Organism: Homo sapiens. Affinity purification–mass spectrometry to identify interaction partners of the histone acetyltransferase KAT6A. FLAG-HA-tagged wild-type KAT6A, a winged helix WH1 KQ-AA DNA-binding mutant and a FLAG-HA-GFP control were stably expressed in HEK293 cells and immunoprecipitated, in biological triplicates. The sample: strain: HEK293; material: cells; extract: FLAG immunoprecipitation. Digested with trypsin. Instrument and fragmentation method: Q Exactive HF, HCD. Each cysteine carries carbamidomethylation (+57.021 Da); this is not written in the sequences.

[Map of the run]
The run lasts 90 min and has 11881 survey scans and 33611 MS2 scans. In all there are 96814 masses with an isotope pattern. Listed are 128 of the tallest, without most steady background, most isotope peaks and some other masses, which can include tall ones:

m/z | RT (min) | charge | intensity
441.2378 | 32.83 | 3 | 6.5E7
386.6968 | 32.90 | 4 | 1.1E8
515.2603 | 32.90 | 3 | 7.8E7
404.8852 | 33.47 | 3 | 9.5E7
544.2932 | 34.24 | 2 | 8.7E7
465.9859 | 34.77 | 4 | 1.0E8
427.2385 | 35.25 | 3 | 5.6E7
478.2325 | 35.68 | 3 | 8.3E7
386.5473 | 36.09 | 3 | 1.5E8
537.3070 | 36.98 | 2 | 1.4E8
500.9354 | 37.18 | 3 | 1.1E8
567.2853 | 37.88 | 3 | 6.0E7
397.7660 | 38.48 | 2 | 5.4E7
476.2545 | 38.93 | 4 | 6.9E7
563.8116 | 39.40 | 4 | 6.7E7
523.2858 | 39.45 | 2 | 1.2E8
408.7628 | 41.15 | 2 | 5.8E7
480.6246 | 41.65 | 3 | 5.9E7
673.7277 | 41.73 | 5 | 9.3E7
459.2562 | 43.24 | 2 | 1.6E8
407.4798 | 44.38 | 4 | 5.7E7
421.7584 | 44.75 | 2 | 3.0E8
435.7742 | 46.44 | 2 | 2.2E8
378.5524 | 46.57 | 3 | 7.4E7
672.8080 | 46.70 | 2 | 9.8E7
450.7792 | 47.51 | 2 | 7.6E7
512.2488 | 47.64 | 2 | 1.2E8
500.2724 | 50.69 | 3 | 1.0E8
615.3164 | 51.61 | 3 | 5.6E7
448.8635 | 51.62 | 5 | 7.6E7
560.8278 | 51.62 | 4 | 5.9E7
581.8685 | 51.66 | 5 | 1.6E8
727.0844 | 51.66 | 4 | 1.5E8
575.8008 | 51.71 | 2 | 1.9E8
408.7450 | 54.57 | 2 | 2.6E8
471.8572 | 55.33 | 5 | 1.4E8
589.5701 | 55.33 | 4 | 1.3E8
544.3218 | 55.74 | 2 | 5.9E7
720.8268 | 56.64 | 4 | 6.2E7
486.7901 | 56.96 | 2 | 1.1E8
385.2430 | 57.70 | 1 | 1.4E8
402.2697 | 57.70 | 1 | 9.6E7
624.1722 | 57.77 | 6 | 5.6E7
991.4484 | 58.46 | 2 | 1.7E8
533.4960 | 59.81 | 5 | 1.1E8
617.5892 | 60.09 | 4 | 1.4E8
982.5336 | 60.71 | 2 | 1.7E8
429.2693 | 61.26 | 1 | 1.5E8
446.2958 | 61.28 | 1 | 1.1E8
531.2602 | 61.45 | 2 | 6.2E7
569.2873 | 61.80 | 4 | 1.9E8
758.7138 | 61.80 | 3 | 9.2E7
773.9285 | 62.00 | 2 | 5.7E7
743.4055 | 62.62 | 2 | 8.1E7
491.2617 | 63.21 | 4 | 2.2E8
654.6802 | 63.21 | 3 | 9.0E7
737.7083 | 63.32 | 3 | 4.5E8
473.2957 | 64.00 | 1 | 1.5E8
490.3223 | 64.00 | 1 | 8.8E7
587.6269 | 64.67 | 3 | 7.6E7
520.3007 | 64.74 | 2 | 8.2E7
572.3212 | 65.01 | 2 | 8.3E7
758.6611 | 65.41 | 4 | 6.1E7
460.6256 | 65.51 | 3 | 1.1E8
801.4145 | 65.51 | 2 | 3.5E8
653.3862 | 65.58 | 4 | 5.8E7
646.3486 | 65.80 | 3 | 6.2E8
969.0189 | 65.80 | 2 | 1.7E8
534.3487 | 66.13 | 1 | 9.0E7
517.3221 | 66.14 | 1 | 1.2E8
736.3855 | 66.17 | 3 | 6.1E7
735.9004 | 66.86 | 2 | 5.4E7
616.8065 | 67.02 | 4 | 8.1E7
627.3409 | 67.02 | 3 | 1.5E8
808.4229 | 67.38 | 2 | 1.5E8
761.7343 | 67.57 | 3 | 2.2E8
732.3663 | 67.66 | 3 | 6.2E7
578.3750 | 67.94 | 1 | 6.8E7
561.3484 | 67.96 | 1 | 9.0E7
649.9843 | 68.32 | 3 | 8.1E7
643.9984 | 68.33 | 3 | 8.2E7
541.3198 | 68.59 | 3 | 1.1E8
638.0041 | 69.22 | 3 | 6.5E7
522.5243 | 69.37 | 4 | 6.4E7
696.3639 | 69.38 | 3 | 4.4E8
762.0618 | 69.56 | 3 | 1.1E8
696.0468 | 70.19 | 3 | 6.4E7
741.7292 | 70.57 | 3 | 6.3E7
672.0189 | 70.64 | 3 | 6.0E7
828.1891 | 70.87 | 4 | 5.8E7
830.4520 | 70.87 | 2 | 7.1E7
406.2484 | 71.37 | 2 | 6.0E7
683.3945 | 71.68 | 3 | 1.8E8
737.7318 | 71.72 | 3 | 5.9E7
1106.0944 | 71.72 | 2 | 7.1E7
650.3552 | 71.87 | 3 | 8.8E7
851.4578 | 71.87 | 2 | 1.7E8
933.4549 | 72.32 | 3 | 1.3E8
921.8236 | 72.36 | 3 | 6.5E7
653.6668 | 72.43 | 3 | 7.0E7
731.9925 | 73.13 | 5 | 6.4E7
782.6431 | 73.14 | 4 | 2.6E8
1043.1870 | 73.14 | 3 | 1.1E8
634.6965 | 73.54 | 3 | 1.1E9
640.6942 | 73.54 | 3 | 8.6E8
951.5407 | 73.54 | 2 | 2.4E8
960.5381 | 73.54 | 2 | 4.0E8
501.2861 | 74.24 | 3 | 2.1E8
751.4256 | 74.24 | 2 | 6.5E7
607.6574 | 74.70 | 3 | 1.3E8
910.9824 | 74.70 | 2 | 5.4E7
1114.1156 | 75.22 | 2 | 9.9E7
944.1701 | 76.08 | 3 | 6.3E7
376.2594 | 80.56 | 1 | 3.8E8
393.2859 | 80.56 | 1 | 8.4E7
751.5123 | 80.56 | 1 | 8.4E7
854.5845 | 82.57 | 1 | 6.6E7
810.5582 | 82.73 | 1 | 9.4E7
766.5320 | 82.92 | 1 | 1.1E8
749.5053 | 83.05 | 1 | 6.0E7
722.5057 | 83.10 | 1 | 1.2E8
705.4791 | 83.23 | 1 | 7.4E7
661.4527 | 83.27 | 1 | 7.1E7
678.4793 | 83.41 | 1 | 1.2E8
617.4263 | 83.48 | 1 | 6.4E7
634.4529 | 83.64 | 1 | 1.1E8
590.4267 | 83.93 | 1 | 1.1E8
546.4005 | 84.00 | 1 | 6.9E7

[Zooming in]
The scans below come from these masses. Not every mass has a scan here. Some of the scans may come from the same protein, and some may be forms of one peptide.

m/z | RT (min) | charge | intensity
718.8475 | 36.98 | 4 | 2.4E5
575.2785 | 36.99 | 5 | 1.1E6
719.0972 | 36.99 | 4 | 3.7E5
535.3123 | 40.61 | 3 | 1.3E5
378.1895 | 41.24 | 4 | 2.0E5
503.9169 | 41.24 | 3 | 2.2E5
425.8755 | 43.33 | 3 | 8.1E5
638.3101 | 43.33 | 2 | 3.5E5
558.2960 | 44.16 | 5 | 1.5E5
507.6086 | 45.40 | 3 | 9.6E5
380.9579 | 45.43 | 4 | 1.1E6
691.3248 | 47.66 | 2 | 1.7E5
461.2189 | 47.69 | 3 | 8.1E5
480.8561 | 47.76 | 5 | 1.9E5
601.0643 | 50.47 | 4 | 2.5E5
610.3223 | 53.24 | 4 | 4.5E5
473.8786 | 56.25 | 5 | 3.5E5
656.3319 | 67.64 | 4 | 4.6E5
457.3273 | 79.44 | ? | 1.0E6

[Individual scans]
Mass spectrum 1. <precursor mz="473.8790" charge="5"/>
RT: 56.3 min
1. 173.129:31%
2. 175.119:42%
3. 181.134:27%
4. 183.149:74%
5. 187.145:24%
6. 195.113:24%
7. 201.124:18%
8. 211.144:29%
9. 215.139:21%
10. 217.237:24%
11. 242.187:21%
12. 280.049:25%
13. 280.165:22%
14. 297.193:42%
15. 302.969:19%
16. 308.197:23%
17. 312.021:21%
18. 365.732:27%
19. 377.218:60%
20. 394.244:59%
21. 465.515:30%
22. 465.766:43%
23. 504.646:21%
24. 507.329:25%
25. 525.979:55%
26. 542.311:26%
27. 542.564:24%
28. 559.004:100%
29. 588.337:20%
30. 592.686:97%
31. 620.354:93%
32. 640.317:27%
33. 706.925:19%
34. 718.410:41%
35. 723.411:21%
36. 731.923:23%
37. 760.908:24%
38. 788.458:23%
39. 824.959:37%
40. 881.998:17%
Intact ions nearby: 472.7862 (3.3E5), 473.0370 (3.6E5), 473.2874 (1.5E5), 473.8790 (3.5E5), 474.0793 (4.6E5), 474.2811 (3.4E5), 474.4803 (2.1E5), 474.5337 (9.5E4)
Annotation: 718.410 y6 | 640.317 y10(2+) | 760.908 y12(2+) +LK | 824.959 y13(2+) +K | 620.354 y15(3+) +PL | 297.193 b3 +KAP | 394.244 b4 +P | 507.329 b5 +I | 280.165 b3-NH3 | 377.218 b4-NH3 | 308.197 internal PPI
Best match: KAPPIPLKLKPDYWSDKLQK (0.90)

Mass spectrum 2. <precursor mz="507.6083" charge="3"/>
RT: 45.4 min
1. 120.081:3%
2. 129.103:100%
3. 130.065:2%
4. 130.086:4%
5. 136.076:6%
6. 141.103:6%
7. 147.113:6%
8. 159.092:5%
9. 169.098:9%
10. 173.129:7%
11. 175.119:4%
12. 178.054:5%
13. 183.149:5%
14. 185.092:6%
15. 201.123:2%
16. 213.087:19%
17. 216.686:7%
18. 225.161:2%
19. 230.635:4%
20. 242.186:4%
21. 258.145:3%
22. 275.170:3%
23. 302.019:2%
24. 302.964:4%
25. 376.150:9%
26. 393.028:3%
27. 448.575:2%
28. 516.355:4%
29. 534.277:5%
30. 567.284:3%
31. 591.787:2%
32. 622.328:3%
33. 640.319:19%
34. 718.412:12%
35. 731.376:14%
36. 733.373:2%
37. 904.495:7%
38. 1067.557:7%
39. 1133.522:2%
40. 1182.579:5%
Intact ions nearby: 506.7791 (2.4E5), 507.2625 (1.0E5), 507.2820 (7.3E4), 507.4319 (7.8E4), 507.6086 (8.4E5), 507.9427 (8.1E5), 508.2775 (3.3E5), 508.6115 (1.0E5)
Annotation: 147.113 y1 +K | 275.170 y2 +Q | 516.355 y4 +KL | 718.412 y6 +SD | 904.495 y7 +W | 1067.557 y8 +Y | 534.277 y8(2+) | 1182.579 y9 +D | 591.787 y9(2+) | 640.319 y10(2+) +P | 242.186 b2 +LK | 567.284 b9(2+) | 129.103 y1-H2O | 130.086 y1-NH3 | 258.145 y2-NH3 | 225.161 b2-NH3 | 376.150 internal PDY | 136.076 Y immonium | 159.092 W immonium
Best match: LKPDYWSDKLQK (0.99)

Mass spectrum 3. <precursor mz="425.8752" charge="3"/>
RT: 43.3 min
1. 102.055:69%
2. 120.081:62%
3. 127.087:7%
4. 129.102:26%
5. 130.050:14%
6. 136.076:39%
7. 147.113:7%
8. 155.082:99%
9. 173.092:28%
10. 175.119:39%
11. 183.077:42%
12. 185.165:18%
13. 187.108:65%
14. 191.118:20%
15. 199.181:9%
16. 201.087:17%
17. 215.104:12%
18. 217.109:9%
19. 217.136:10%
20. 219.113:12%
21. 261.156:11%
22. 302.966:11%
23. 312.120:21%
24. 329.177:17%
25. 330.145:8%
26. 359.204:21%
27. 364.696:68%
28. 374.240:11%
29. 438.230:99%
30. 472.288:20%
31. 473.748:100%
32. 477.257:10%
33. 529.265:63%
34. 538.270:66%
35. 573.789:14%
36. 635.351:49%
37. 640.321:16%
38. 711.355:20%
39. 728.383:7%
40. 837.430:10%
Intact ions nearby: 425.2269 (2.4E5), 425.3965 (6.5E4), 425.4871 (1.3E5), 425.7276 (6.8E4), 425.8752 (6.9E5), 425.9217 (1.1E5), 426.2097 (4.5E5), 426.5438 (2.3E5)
Annotation: 175.119 y1 +R | 329.177 y4(2+) +YYR | 728.383 y5 +A | 364.696 y5(2+) | 438.230 y6(2+) +F | 473.748 y7(2+) +A | 538.270 y8(2+) +E | 573.789 y9(2+) +A | 201.087 b2 +EA | 477.257 y3-NH3 | 640.321 y4-NH3 | 711.355 y5-NH3 | 529.265 y8-H2O(2+) | 183.077 b2-H2O | 312.120 b3-H2O | 102.055 a1 | 173.092 a2 | 191.118 internal AF-CO | 219.113 internal AF | 120.081 F immonium | 136.076 Y immonium
Best match: EAEAFAYYRR (0.99)

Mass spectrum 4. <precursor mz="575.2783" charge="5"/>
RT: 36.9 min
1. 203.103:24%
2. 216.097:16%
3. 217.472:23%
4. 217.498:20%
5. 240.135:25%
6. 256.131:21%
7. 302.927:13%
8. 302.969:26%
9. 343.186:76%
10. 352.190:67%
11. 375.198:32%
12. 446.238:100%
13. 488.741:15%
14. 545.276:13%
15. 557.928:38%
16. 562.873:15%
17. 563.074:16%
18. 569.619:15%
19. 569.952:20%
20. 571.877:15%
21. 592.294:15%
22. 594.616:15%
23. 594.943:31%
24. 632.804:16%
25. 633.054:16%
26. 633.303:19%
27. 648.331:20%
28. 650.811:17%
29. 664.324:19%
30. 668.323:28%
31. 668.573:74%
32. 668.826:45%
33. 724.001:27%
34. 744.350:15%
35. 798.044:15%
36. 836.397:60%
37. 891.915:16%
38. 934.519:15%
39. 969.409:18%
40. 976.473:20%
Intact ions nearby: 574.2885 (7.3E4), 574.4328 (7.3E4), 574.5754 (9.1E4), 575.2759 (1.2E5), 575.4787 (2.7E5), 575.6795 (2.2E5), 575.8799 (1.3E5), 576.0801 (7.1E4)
Annotation: 375.198 y3 +AER | 446.238 y4 +A | 352.190 y6(2+) +EK | 976.473 y9 +SAD | 488.741 y9(2+) | 545.276 y10(2+) +I | 664.324 y12(2+) +TH | 744.350 y13(2+) +C | 836.397 y15(2+) +PS | 557.928 y15(3+) | 203.103 b2 +TT | 724.001 b20(3+) | 343.186 y6-H2O(2+) | 891.915 y16-NH3(2+) | 256.131 b3-H2O | 592.294 b11-H2O(2+) | 571.877 prec-NH3(5+) | 216.097 internal QS
Best match: TTAAHTQSFKQPSCTHISADEKAAER (0.90)

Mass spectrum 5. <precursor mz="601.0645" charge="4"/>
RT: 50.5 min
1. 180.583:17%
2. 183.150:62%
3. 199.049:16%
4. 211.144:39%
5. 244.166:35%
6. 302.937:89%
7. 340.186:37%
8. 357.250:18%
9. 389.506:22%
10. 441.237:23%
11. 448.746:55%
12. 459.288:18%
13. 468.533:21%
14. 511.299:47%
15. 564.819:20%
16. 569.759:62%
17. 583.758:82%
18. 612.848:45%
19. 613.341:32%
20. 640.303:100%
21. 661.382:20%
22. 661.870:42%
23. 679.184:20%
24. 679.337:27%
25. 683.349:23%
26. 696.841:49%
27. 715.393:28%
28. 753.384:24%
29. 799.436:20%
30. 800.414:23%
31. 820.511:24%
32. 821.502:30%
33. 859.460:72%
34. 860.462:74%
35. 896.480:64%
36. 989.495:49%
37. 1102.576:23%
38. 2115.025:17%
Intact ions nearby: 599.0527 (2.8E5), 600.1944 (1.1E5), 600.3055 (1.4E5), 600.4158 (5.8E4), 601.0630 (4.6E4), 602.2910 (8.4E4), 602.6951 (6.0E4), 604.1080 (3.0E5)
Annotation: 244.166 y2 +PK | 799.436 y7 | 896.480 y8 +P | 448.746 y8(2+) | 583.758 b11(2+) | 389.506 b11(3+) | 640.303 b12(2+) +L | 696.841 b13(2+) +L | 753.384 b14(2+) +L
Best match: SSRGN(deam)GHFQGHLLLPGEQIQPK (0.70); else SSRGNGHFQ(deam)GHLLLPGEQIQPK (0.10); else none of these (0.20)
The site of the modification is ambiguous.

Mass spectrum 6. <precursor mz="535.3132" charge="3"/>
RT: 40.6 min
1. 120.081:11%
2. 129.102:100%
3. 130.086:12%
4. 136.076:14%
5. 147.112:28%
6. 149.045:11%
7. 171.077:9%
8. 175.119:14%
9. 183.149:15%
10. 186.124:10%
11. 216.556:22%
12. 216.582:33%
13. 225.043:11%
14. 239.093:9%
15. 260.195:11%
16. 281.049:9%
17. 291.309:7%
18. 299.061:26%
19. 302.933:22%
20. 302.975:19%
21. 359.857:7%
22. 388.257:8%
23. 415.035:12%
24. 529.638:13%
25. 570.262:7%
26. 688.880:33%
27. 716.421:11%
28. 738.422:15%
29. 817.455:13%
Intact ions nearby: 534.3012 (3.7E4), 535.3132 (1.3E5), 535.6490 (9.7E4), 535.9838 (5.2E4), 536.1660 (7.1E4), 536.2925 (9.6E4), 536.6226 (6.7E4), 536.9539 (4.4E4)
Annotation: 147.112 y1 +K | 260.195 y2 +L | 716.421 y6 | 817.455 y7 +T | 688.880 y13(2+) | 738.422 y14(2+) +V | 129.102 y1-H2O | 130.086 y1-NH3 | 529.638 prec-NH3(3+)
Best match: KVSSLSGKTEEVVLK (0.90)

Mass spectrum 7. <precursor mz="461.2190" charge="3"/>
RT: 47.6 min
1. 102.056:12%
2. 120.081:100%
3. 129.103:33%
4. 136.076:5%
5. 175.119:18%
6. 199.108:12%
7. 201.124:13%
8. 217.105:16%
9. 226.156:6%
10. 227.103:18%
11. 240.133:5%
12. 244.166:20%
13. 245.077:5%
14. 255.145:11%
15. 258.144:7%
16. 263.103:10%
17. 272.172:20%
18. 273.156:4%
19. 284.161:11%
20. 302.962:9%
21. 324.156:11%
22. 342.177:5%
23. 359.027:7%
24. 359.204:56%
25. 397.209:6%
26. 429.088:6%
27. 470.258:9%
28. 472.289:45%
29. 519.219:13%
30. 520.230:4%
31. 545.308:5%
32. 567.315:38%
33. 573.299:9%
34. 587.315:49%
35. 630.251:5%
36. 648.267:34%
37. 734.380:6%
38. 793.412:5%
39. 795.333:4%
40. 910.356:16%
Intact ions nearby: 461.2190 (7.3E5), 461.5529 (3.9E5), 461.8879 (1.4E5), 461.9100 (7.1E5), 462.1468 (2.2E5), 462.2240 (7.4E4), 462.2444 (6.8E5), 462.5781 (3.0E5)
Annotation: 175.119 y1 +R | 272.172 y2 +P | 359.204 y3 +S | 472.289 y4 +I | 587.315 y5 +D | 734.380 y6 +F | 519.219 b5 | 648.267 b6 +E | 795.333 b7 +F | 910.356 b8 +D | 255.145 y2-NH3 | 342.177 y3-NH3 | 630.251 b6-H2O | 201.124 internal IS | 245.077 internal DE | 263.103 internal FD | 102.056 E immonium | 120.081 F immonium
Best match: KMGSDEFDISPR (0.99)

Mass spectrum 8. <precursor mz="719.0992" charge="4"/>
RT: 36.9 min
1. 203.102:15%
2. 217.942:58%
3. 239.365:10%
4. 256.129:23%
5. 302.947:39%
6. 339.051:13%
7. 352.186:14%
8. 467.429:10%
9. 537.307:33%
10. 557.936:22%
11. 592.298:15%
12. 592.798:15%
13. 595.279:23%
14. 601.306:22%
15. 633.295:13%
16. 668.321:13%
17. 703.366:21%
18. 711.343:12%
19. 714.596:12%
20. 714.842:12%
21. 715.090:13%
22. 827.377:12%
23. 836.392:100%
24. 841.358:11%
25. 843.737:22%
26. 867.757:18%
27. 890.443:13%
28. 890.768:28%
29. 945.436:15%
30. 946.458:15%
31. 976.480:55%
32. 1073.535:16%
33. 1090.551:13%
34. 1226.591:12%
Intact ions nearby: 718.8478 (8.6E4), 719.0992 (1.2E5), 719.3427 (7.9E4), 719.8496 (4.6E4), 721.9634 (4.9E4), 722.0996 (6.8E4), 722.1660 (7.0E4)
Annotation: 703.366 y6 | 352.186 y6(2+) | 976.480 y9 +SAD | 1226.591 y11 +HI | 836.392 y15(2+) | 557.936 y15(3+) | 890.768 y24(3+) | 668.321 y24(4+) | 203.102 b2 +TT | 711.343 b7 | 945.436 b9 +SF | 1073.535 b10 +K | 601.306 b11(2+) +Q | 595.279 b16(3+) | 827.377 y15-H2O(2+) | 256.129 b3-H2O | 592.298 b11-H2O(2+) | 592.798 b11-NH3(2+) | 714.596 prec-NH3(4+) | 714.842 prec-NH3(4+) 13C | 715.090 prec-NH3(4+) 13C2
Best match: TTAAHTQSFKQPSCTHISADEKAAER at M+1 (0.90)

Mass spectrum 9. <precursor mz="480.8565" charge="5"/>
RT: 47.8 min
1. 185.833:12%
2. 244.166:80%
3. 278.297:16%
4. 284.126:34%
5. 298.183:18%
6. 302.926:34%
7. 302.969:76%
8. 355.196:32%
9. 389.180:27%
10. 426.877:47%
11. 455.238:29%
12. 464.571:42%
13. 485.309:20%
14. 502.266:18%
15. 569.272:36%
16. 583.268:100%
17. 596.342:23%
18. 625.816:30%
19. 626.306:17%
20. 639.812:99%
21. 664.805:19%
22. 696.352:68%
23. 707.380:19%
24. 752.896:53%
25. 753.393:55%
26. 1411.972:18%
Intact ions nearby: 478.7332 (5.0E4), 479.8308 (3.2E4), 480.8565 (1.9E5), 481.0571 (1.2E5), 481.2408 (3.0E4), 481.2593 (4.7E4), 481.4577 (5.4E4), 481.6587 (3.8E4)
Annotation: 244.166 y2 +PK | 485.309 y4 +IQ | 583.268 b11(2+) | 389.180 b11(3+) | 639.812 b12(2+) +L | 426.877 b12(3+) | 696.352 b13(2+) +L | 464.571 b13(3+) | 752.896 b14(2+) +L | 502.266 b14(3+) | 355.196 y3-NH3 | 596.342 y5-NH3 | 284.126 internal PGE | 753.393 b14(2+) 13C
Best match: SSRGNGHFQGHLLLPGEQIQPK (0.90)

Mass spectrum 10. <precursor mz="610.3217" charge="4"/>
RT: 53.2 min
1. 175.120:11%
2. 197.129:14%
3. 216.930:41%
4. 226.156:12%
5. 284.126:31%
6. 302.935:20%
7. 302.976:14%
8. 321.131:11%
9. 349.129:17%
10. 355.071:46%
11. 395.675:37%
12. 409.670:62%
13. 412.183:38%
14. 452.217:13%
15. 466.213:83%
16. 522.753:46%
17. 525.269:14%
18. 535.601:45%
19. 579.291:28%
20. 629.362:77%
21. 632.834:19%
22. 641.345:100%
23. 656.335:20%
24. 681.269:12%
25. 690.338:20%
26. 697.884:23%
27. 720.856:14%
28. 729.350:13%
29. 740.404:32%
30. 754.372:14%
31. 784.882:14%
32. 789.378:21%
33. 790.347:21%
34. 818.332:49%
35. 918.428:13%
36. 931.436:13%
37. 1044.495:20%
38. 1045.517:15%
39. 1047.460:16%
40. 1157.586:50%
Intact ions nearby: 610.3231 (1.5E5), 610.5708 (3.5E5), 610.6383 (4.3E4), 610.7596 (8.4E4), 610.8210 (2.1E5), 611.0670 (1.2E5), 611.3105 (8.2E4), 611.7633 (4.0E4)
Annotation: 629.362 y5 | 641.345 y11(2+) | 697.884 y12(2+) +L | 349.129 b4 | 681.269 b7 +FQG | 818.332 b8 +H | 409.670 b8(2+) | 466.213 b9(2+) +L | 1044.495 b10 +L | 522.753 b10(2+) | 1157.586 b11 +L | 579.291 b11(2+) | 656.335 b13(2+) +PG | 720.856 b14(2+) +E | 784.882 b15(2+) +Q | 740.404 y6-NH3 | 632.834 y11-NH3(2+) | 321.131 a4 | 226.156 internal PK | 284.126 internal PGE | 412.183 internal PGEQ | 525.269 internal PGEQI
Best match: GN(-nh3)GHFQGHLLLPGEQIQPKQEK (0.35); else none of these (0.65)

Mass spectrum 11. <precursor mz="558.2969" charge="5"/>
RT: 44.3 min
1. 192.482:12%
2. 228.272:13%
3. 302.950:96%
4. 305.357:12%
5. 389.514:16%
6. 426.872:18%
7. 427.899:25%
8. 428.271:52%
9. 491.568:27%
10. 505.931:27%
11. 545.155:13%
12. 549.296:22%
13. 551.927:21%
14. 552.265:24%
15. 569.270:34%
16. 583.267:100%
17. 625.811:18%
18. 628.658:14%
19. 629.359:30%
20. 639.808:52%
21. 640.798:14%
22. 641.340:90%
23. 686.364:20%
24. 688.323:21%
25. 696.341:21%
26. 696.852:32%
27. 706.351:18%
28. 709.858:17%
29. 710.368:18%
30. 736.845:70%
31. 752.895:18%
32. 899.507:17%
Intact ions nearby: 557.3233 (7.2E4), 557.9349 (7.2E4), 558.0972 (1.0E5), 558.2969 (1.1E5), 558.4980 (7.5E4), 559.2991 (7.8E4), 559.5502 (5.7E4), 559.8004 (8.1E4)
Annotation: 629.359 y5 | 641.340 y11(2+) | 427.899 y11(3+) | 583.267 b11(2+) | 639.808 b12(2+) +L | 426.872 b12(3+) | 696.341 b13(2+) +L | 752.895 b14(2+) +L | 899.507 y16-NH3(2+)
Best match: SSRGNGHFQGHLLLPGEQIQPKQEK at M+2 (0.60); else none of these (0.40)

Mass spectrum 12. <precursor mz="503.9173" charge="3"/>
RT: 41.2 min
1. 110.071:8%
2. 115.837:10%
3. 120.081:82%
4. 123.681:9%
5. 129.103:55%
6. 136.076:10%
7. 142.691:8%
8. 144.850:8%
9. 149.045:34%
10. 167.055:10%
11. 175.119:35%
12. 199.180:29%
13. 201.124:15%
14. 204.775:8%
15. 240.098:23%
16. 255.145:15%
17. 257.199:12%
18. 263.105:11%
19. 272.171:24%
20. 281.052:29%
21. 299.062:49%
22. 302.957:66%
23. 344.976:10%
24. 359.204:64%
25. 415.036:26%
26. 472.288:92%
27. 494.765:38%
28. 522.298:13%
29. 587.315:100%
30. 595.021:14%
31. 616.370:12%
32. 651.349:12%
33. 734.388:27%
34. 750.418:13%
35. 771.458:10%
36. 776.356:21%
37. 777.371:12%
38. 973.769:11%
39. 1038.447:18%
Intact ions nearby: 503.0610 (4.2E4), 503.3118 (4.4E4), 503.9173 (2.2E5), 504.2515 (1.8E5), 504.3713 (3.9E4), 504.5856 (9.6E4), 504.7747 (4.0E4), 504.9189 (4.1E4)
Relative to scan 7, the neutral mass is about 128.09 Da heavier. Shared peaks include scan 7's y1, y2, y3, y4, y5 and y6. Moved by the same mass: scan 7's b6 to 776.356 (b7 here), b8 to 1038.447 (b9 here).
Annotation: 175.119 y1 +R | 272.171 y2 +P | 359.204 y3 +S | 472.288 y4 +I | 587.315 y5 +D | 734.388 y6 +F | 257.199 b2 +KK | 129.103 b2(2+) | 776.356 b7 | 1038.447 b9 +FD | 255.145 y2-NH3 | 201.124 internal IS | 263.105 internal FD | 120.081 F immonium
Best match: KKMGSDEFDISPR (0.99)

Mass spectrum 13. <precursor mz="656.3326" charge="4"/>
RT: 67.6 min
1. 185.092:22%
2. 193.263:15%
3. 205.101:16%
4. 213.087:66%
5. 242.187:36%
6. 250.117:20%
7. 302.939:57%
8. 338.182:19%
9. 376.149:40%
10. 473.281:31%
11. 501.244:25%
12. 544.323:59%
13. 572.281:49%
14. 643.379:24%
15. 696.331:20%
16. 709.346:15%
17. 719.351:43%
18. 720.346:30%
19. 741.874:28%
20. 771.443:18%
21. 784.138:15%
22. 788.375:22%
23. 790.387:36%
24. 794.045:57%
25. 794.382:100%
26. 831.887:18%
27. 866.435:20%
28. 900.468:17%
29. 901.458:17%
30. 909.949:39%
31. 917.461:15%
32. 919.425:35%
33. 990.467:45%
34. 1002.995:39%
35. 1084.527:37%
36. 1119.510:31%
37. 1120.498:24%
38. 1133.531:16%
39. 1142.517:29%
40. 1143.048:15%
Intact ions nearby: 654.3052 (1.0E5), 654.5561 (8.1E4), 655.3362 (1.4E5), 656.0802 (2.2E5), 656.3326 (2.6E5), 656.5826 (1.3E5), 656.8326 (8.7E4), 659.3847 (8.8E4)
Annotation: 338.182 y2 +YR | 501.244 y3 +Y | 572.281 y4 +A | 719.351 y5 +F | 790.387 y6 +A | 919.425 y7 +E | 990.467 y8 +A | 1119.510 y9 +E | 866.435 y14(2+) | 909.949 y15(2+) +S | 1002.995 y16(2+) +W | 1084.527 y17(2+) +Y | 794.045 y19(3+) +PD | 242.187 b2 +LK | 1133.531 y18-NH3(2+) | 185.092 internal PD-CO | 213.087 internal PD | 376.149 internal PDY | 794.382 y19(3+) 13C
Best match: LKPDYWSDKLQKEAEAFAYYR at M+1 (0.99)

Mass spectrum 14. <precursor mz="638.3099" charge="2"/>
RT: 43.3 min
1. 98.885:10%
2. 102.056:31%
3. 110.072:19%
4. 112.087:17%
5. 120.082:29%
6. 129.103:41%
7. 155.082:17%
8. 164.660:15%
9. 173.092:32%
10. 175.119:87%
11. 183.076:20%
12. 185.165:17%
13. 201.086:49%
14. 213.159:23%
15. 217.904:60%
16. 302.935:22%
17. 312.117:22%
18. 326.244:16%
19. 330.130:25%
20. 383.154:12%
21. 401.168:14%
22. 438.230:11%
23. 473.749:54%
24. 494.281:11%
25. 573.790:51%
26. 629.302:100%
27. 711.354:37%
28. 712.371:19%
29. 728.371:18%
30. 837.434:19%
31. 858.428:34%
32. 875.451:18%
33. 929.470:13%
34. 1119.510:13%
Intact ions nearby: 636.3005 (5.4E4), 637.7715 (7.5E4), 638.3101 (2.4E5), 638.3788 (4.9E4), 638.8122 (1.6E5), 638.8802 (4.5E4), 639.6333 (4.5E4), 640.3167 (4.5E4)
The same neutral mass as scan 3, in a different charge state and at about the same time. The peaks in common include that scan's b2, y1, y6(2+), y7(2+) and y9(2+).
Annotation: 175.119 y1 +R | 494.281 y3 +YR | 875.451 y6 +FAY | 438.230 y6(2+) | 473.749 y7(2+) +A | 573.790 y9(2+) +AE | 201.086 b2 +EA | 330.130 b3 +E | 401.168 b4 +A | 711.354 y5-NH3 | 858.428 y6-NH3 | 929.470 y7-NH3 | 183.076 b2-H2O | 312.117 b3-H2O | 383.154 b4-H2O | 102.056 a1 | 173.092 a2 | 629.302 prec-H2O(2+) | 112.087 R-NH3 immonium | 120.082 F immonium
Best match: EAEAFAYYRR (0.99)

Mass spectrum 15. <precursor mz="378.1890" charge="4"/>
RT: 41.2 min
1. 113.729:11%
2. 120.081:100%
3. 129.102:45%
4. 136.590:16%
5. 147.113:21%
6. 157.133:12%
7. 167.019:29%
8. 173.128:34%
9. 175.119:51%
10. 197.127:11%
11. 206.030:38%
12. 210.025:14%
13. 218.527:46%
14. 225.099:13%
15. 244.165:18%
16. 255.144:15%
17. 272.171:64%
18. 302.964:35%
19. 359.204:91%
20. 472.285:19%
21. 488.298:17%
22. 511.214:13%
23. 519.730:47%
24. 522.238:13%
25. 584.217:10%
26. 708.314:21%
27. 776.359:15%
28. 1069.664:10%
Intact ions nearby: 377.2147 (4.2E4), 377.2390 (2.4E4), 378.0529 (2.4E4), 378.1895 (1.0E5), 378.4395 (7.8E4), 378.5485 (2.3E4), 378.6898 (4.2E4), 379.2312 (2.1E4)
Same neutral mass as scan 12, at another charge and at about the same time. Recurring here: that scan's b2(2+), b7, y1, y2, y3 and y4.
Annotation: 175.119 y1 +R | 272.171 y2 +P | 136.590 y2(2+) | 359.204 y3 +S | 472.285 y4 +I | 129.102 b2(2+) +KK | 776.359 b7 | 519.730 b9(2+) +FD | 255.144 y2-NH3 | 511.214 b9-NH3(2+) | 120.081 F immonium
Best match: KKMGSDEFDISPR (0.99)

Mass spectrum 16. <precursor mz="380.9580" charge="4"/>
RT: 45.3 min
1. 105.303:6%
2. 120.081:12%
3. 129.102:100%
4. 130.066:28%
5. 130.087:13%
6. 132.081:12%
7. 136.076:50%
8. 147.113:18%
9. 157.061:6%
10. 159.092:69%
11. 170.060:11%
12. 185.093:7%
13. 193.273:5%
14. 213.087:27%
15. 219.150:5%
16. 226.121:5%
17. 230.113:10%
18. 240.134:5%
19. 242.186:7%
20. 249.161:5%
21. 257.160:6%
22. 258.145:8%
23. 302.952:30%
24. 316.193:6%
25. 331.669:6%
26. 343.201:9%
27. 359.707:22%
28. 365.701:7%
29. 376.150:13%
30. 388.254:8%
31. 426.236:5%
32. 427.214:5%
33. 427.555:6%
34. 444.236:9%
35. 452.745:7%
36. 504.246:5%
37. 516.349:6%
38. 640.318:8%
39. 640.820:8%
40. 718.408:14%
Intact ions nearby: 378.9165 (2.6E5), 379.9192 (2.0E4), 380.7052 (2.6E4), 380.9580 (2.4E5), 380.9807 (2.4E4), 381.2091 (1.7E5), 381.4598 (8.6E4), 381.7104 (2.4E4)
Same neutral mass as scan 2, at another charge and at about the same time. Shared peaks include that scan's b2, y1, y4, y6 and y10(2+).
Annotation: 147.113 y1 +K | 388.254 y3 +LQ | 516.349 y4 +K | 316.193 y5(2+) +D | 718.408 y6 +S | 359.707 y6(2+) | 452.745 y7(2+) +W | 640.318 y10(2+) +PDY | 427.214 y10(3+) | 242.186 b2 +LK | 129.102 y1-H2O | 130.087 y1-NH3 | 257.160 y2-H2O | 258.145 y2-NH3 | 444.236 y7-NH3(2+) | 185.093 internal PD-CO | 213.087 internal PD | 376.150 internal PDY | 504.246 internal KPDY | 136.076 Y immonium | 159.092 W immonium | 640.820 y10(2+) 13C
Best match: LKPDYWSDKLQK (0.99)

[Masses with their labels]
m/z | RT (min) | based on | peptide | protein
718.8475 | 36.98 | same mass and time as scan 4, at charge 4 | TTAAHTQSFKQPSCTHISADEKAAER | MGA
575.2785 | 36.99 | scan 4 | TTAAHTQSFKQPSCTHISADEKAAER | MGA
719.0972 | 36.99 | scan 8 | TTAAHTQSFKQPSCTHISADEKAAER at M+1 | MGA
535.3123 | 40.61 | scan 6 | KVSSLSGKTEEVVLK | MGA
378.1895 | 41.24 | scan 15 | KKMGSDEFDISPR | MGA
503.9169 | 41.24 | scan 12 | KKMGSDEFDISPR | MGA
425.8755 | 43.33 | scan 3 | EAEAFAYYRR | MGA
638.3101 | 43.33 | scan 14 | EAEAFAYYRR | MGA
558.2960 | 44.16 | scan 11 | SSRGNGHFQGHLLLPGEQIQPKQEK at M+2 (uncertain) | MGA, if the peptide is right
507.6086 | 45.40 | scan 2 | LKPDYWSDKLQK | MGA
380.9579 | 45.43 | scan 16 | LKPDYWSDKLQK | MGA
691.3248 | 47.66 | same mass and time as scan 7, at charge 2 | KMGSDEFDISPR | MGA
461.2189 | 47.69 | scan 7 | KMGSDEFDISPR | MGA
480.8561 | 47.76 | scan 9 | SSRGNGHFQGHLLLPGEQIQPK | MGA
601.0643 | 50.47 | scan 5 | SSRGN(deam)GHFQGHLLLPGEQIQPK (uncertain) | MGA, if the peptide is right
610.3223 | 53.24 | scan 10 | GN(-nh3)GHFQGHLLLPGEQIQPKQEK (only a guess) | MGA, if the peptide is right
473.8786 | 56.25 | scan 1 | KAPPIPLKLKPDYWSDKLQK | MGA
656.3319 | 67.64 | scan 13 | LKPDYWSDKLQKEAEAFAYYR at M+1 | MGA
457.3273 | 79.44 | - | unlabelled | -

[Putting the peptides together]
- Scans 1, 2, 3, 4, 6, 7, 8, 9, 12, 13, 14, 15 and 16: 9 peptides of MAX gene-associated protein (MGA, Q8IWI9). These scans cover residues 2263-2284, 2369-2394, 2397-2426, 2498-2512 and 2531-2543 of its 3065 residues. Scans 5, 10 and 11 may belong here too.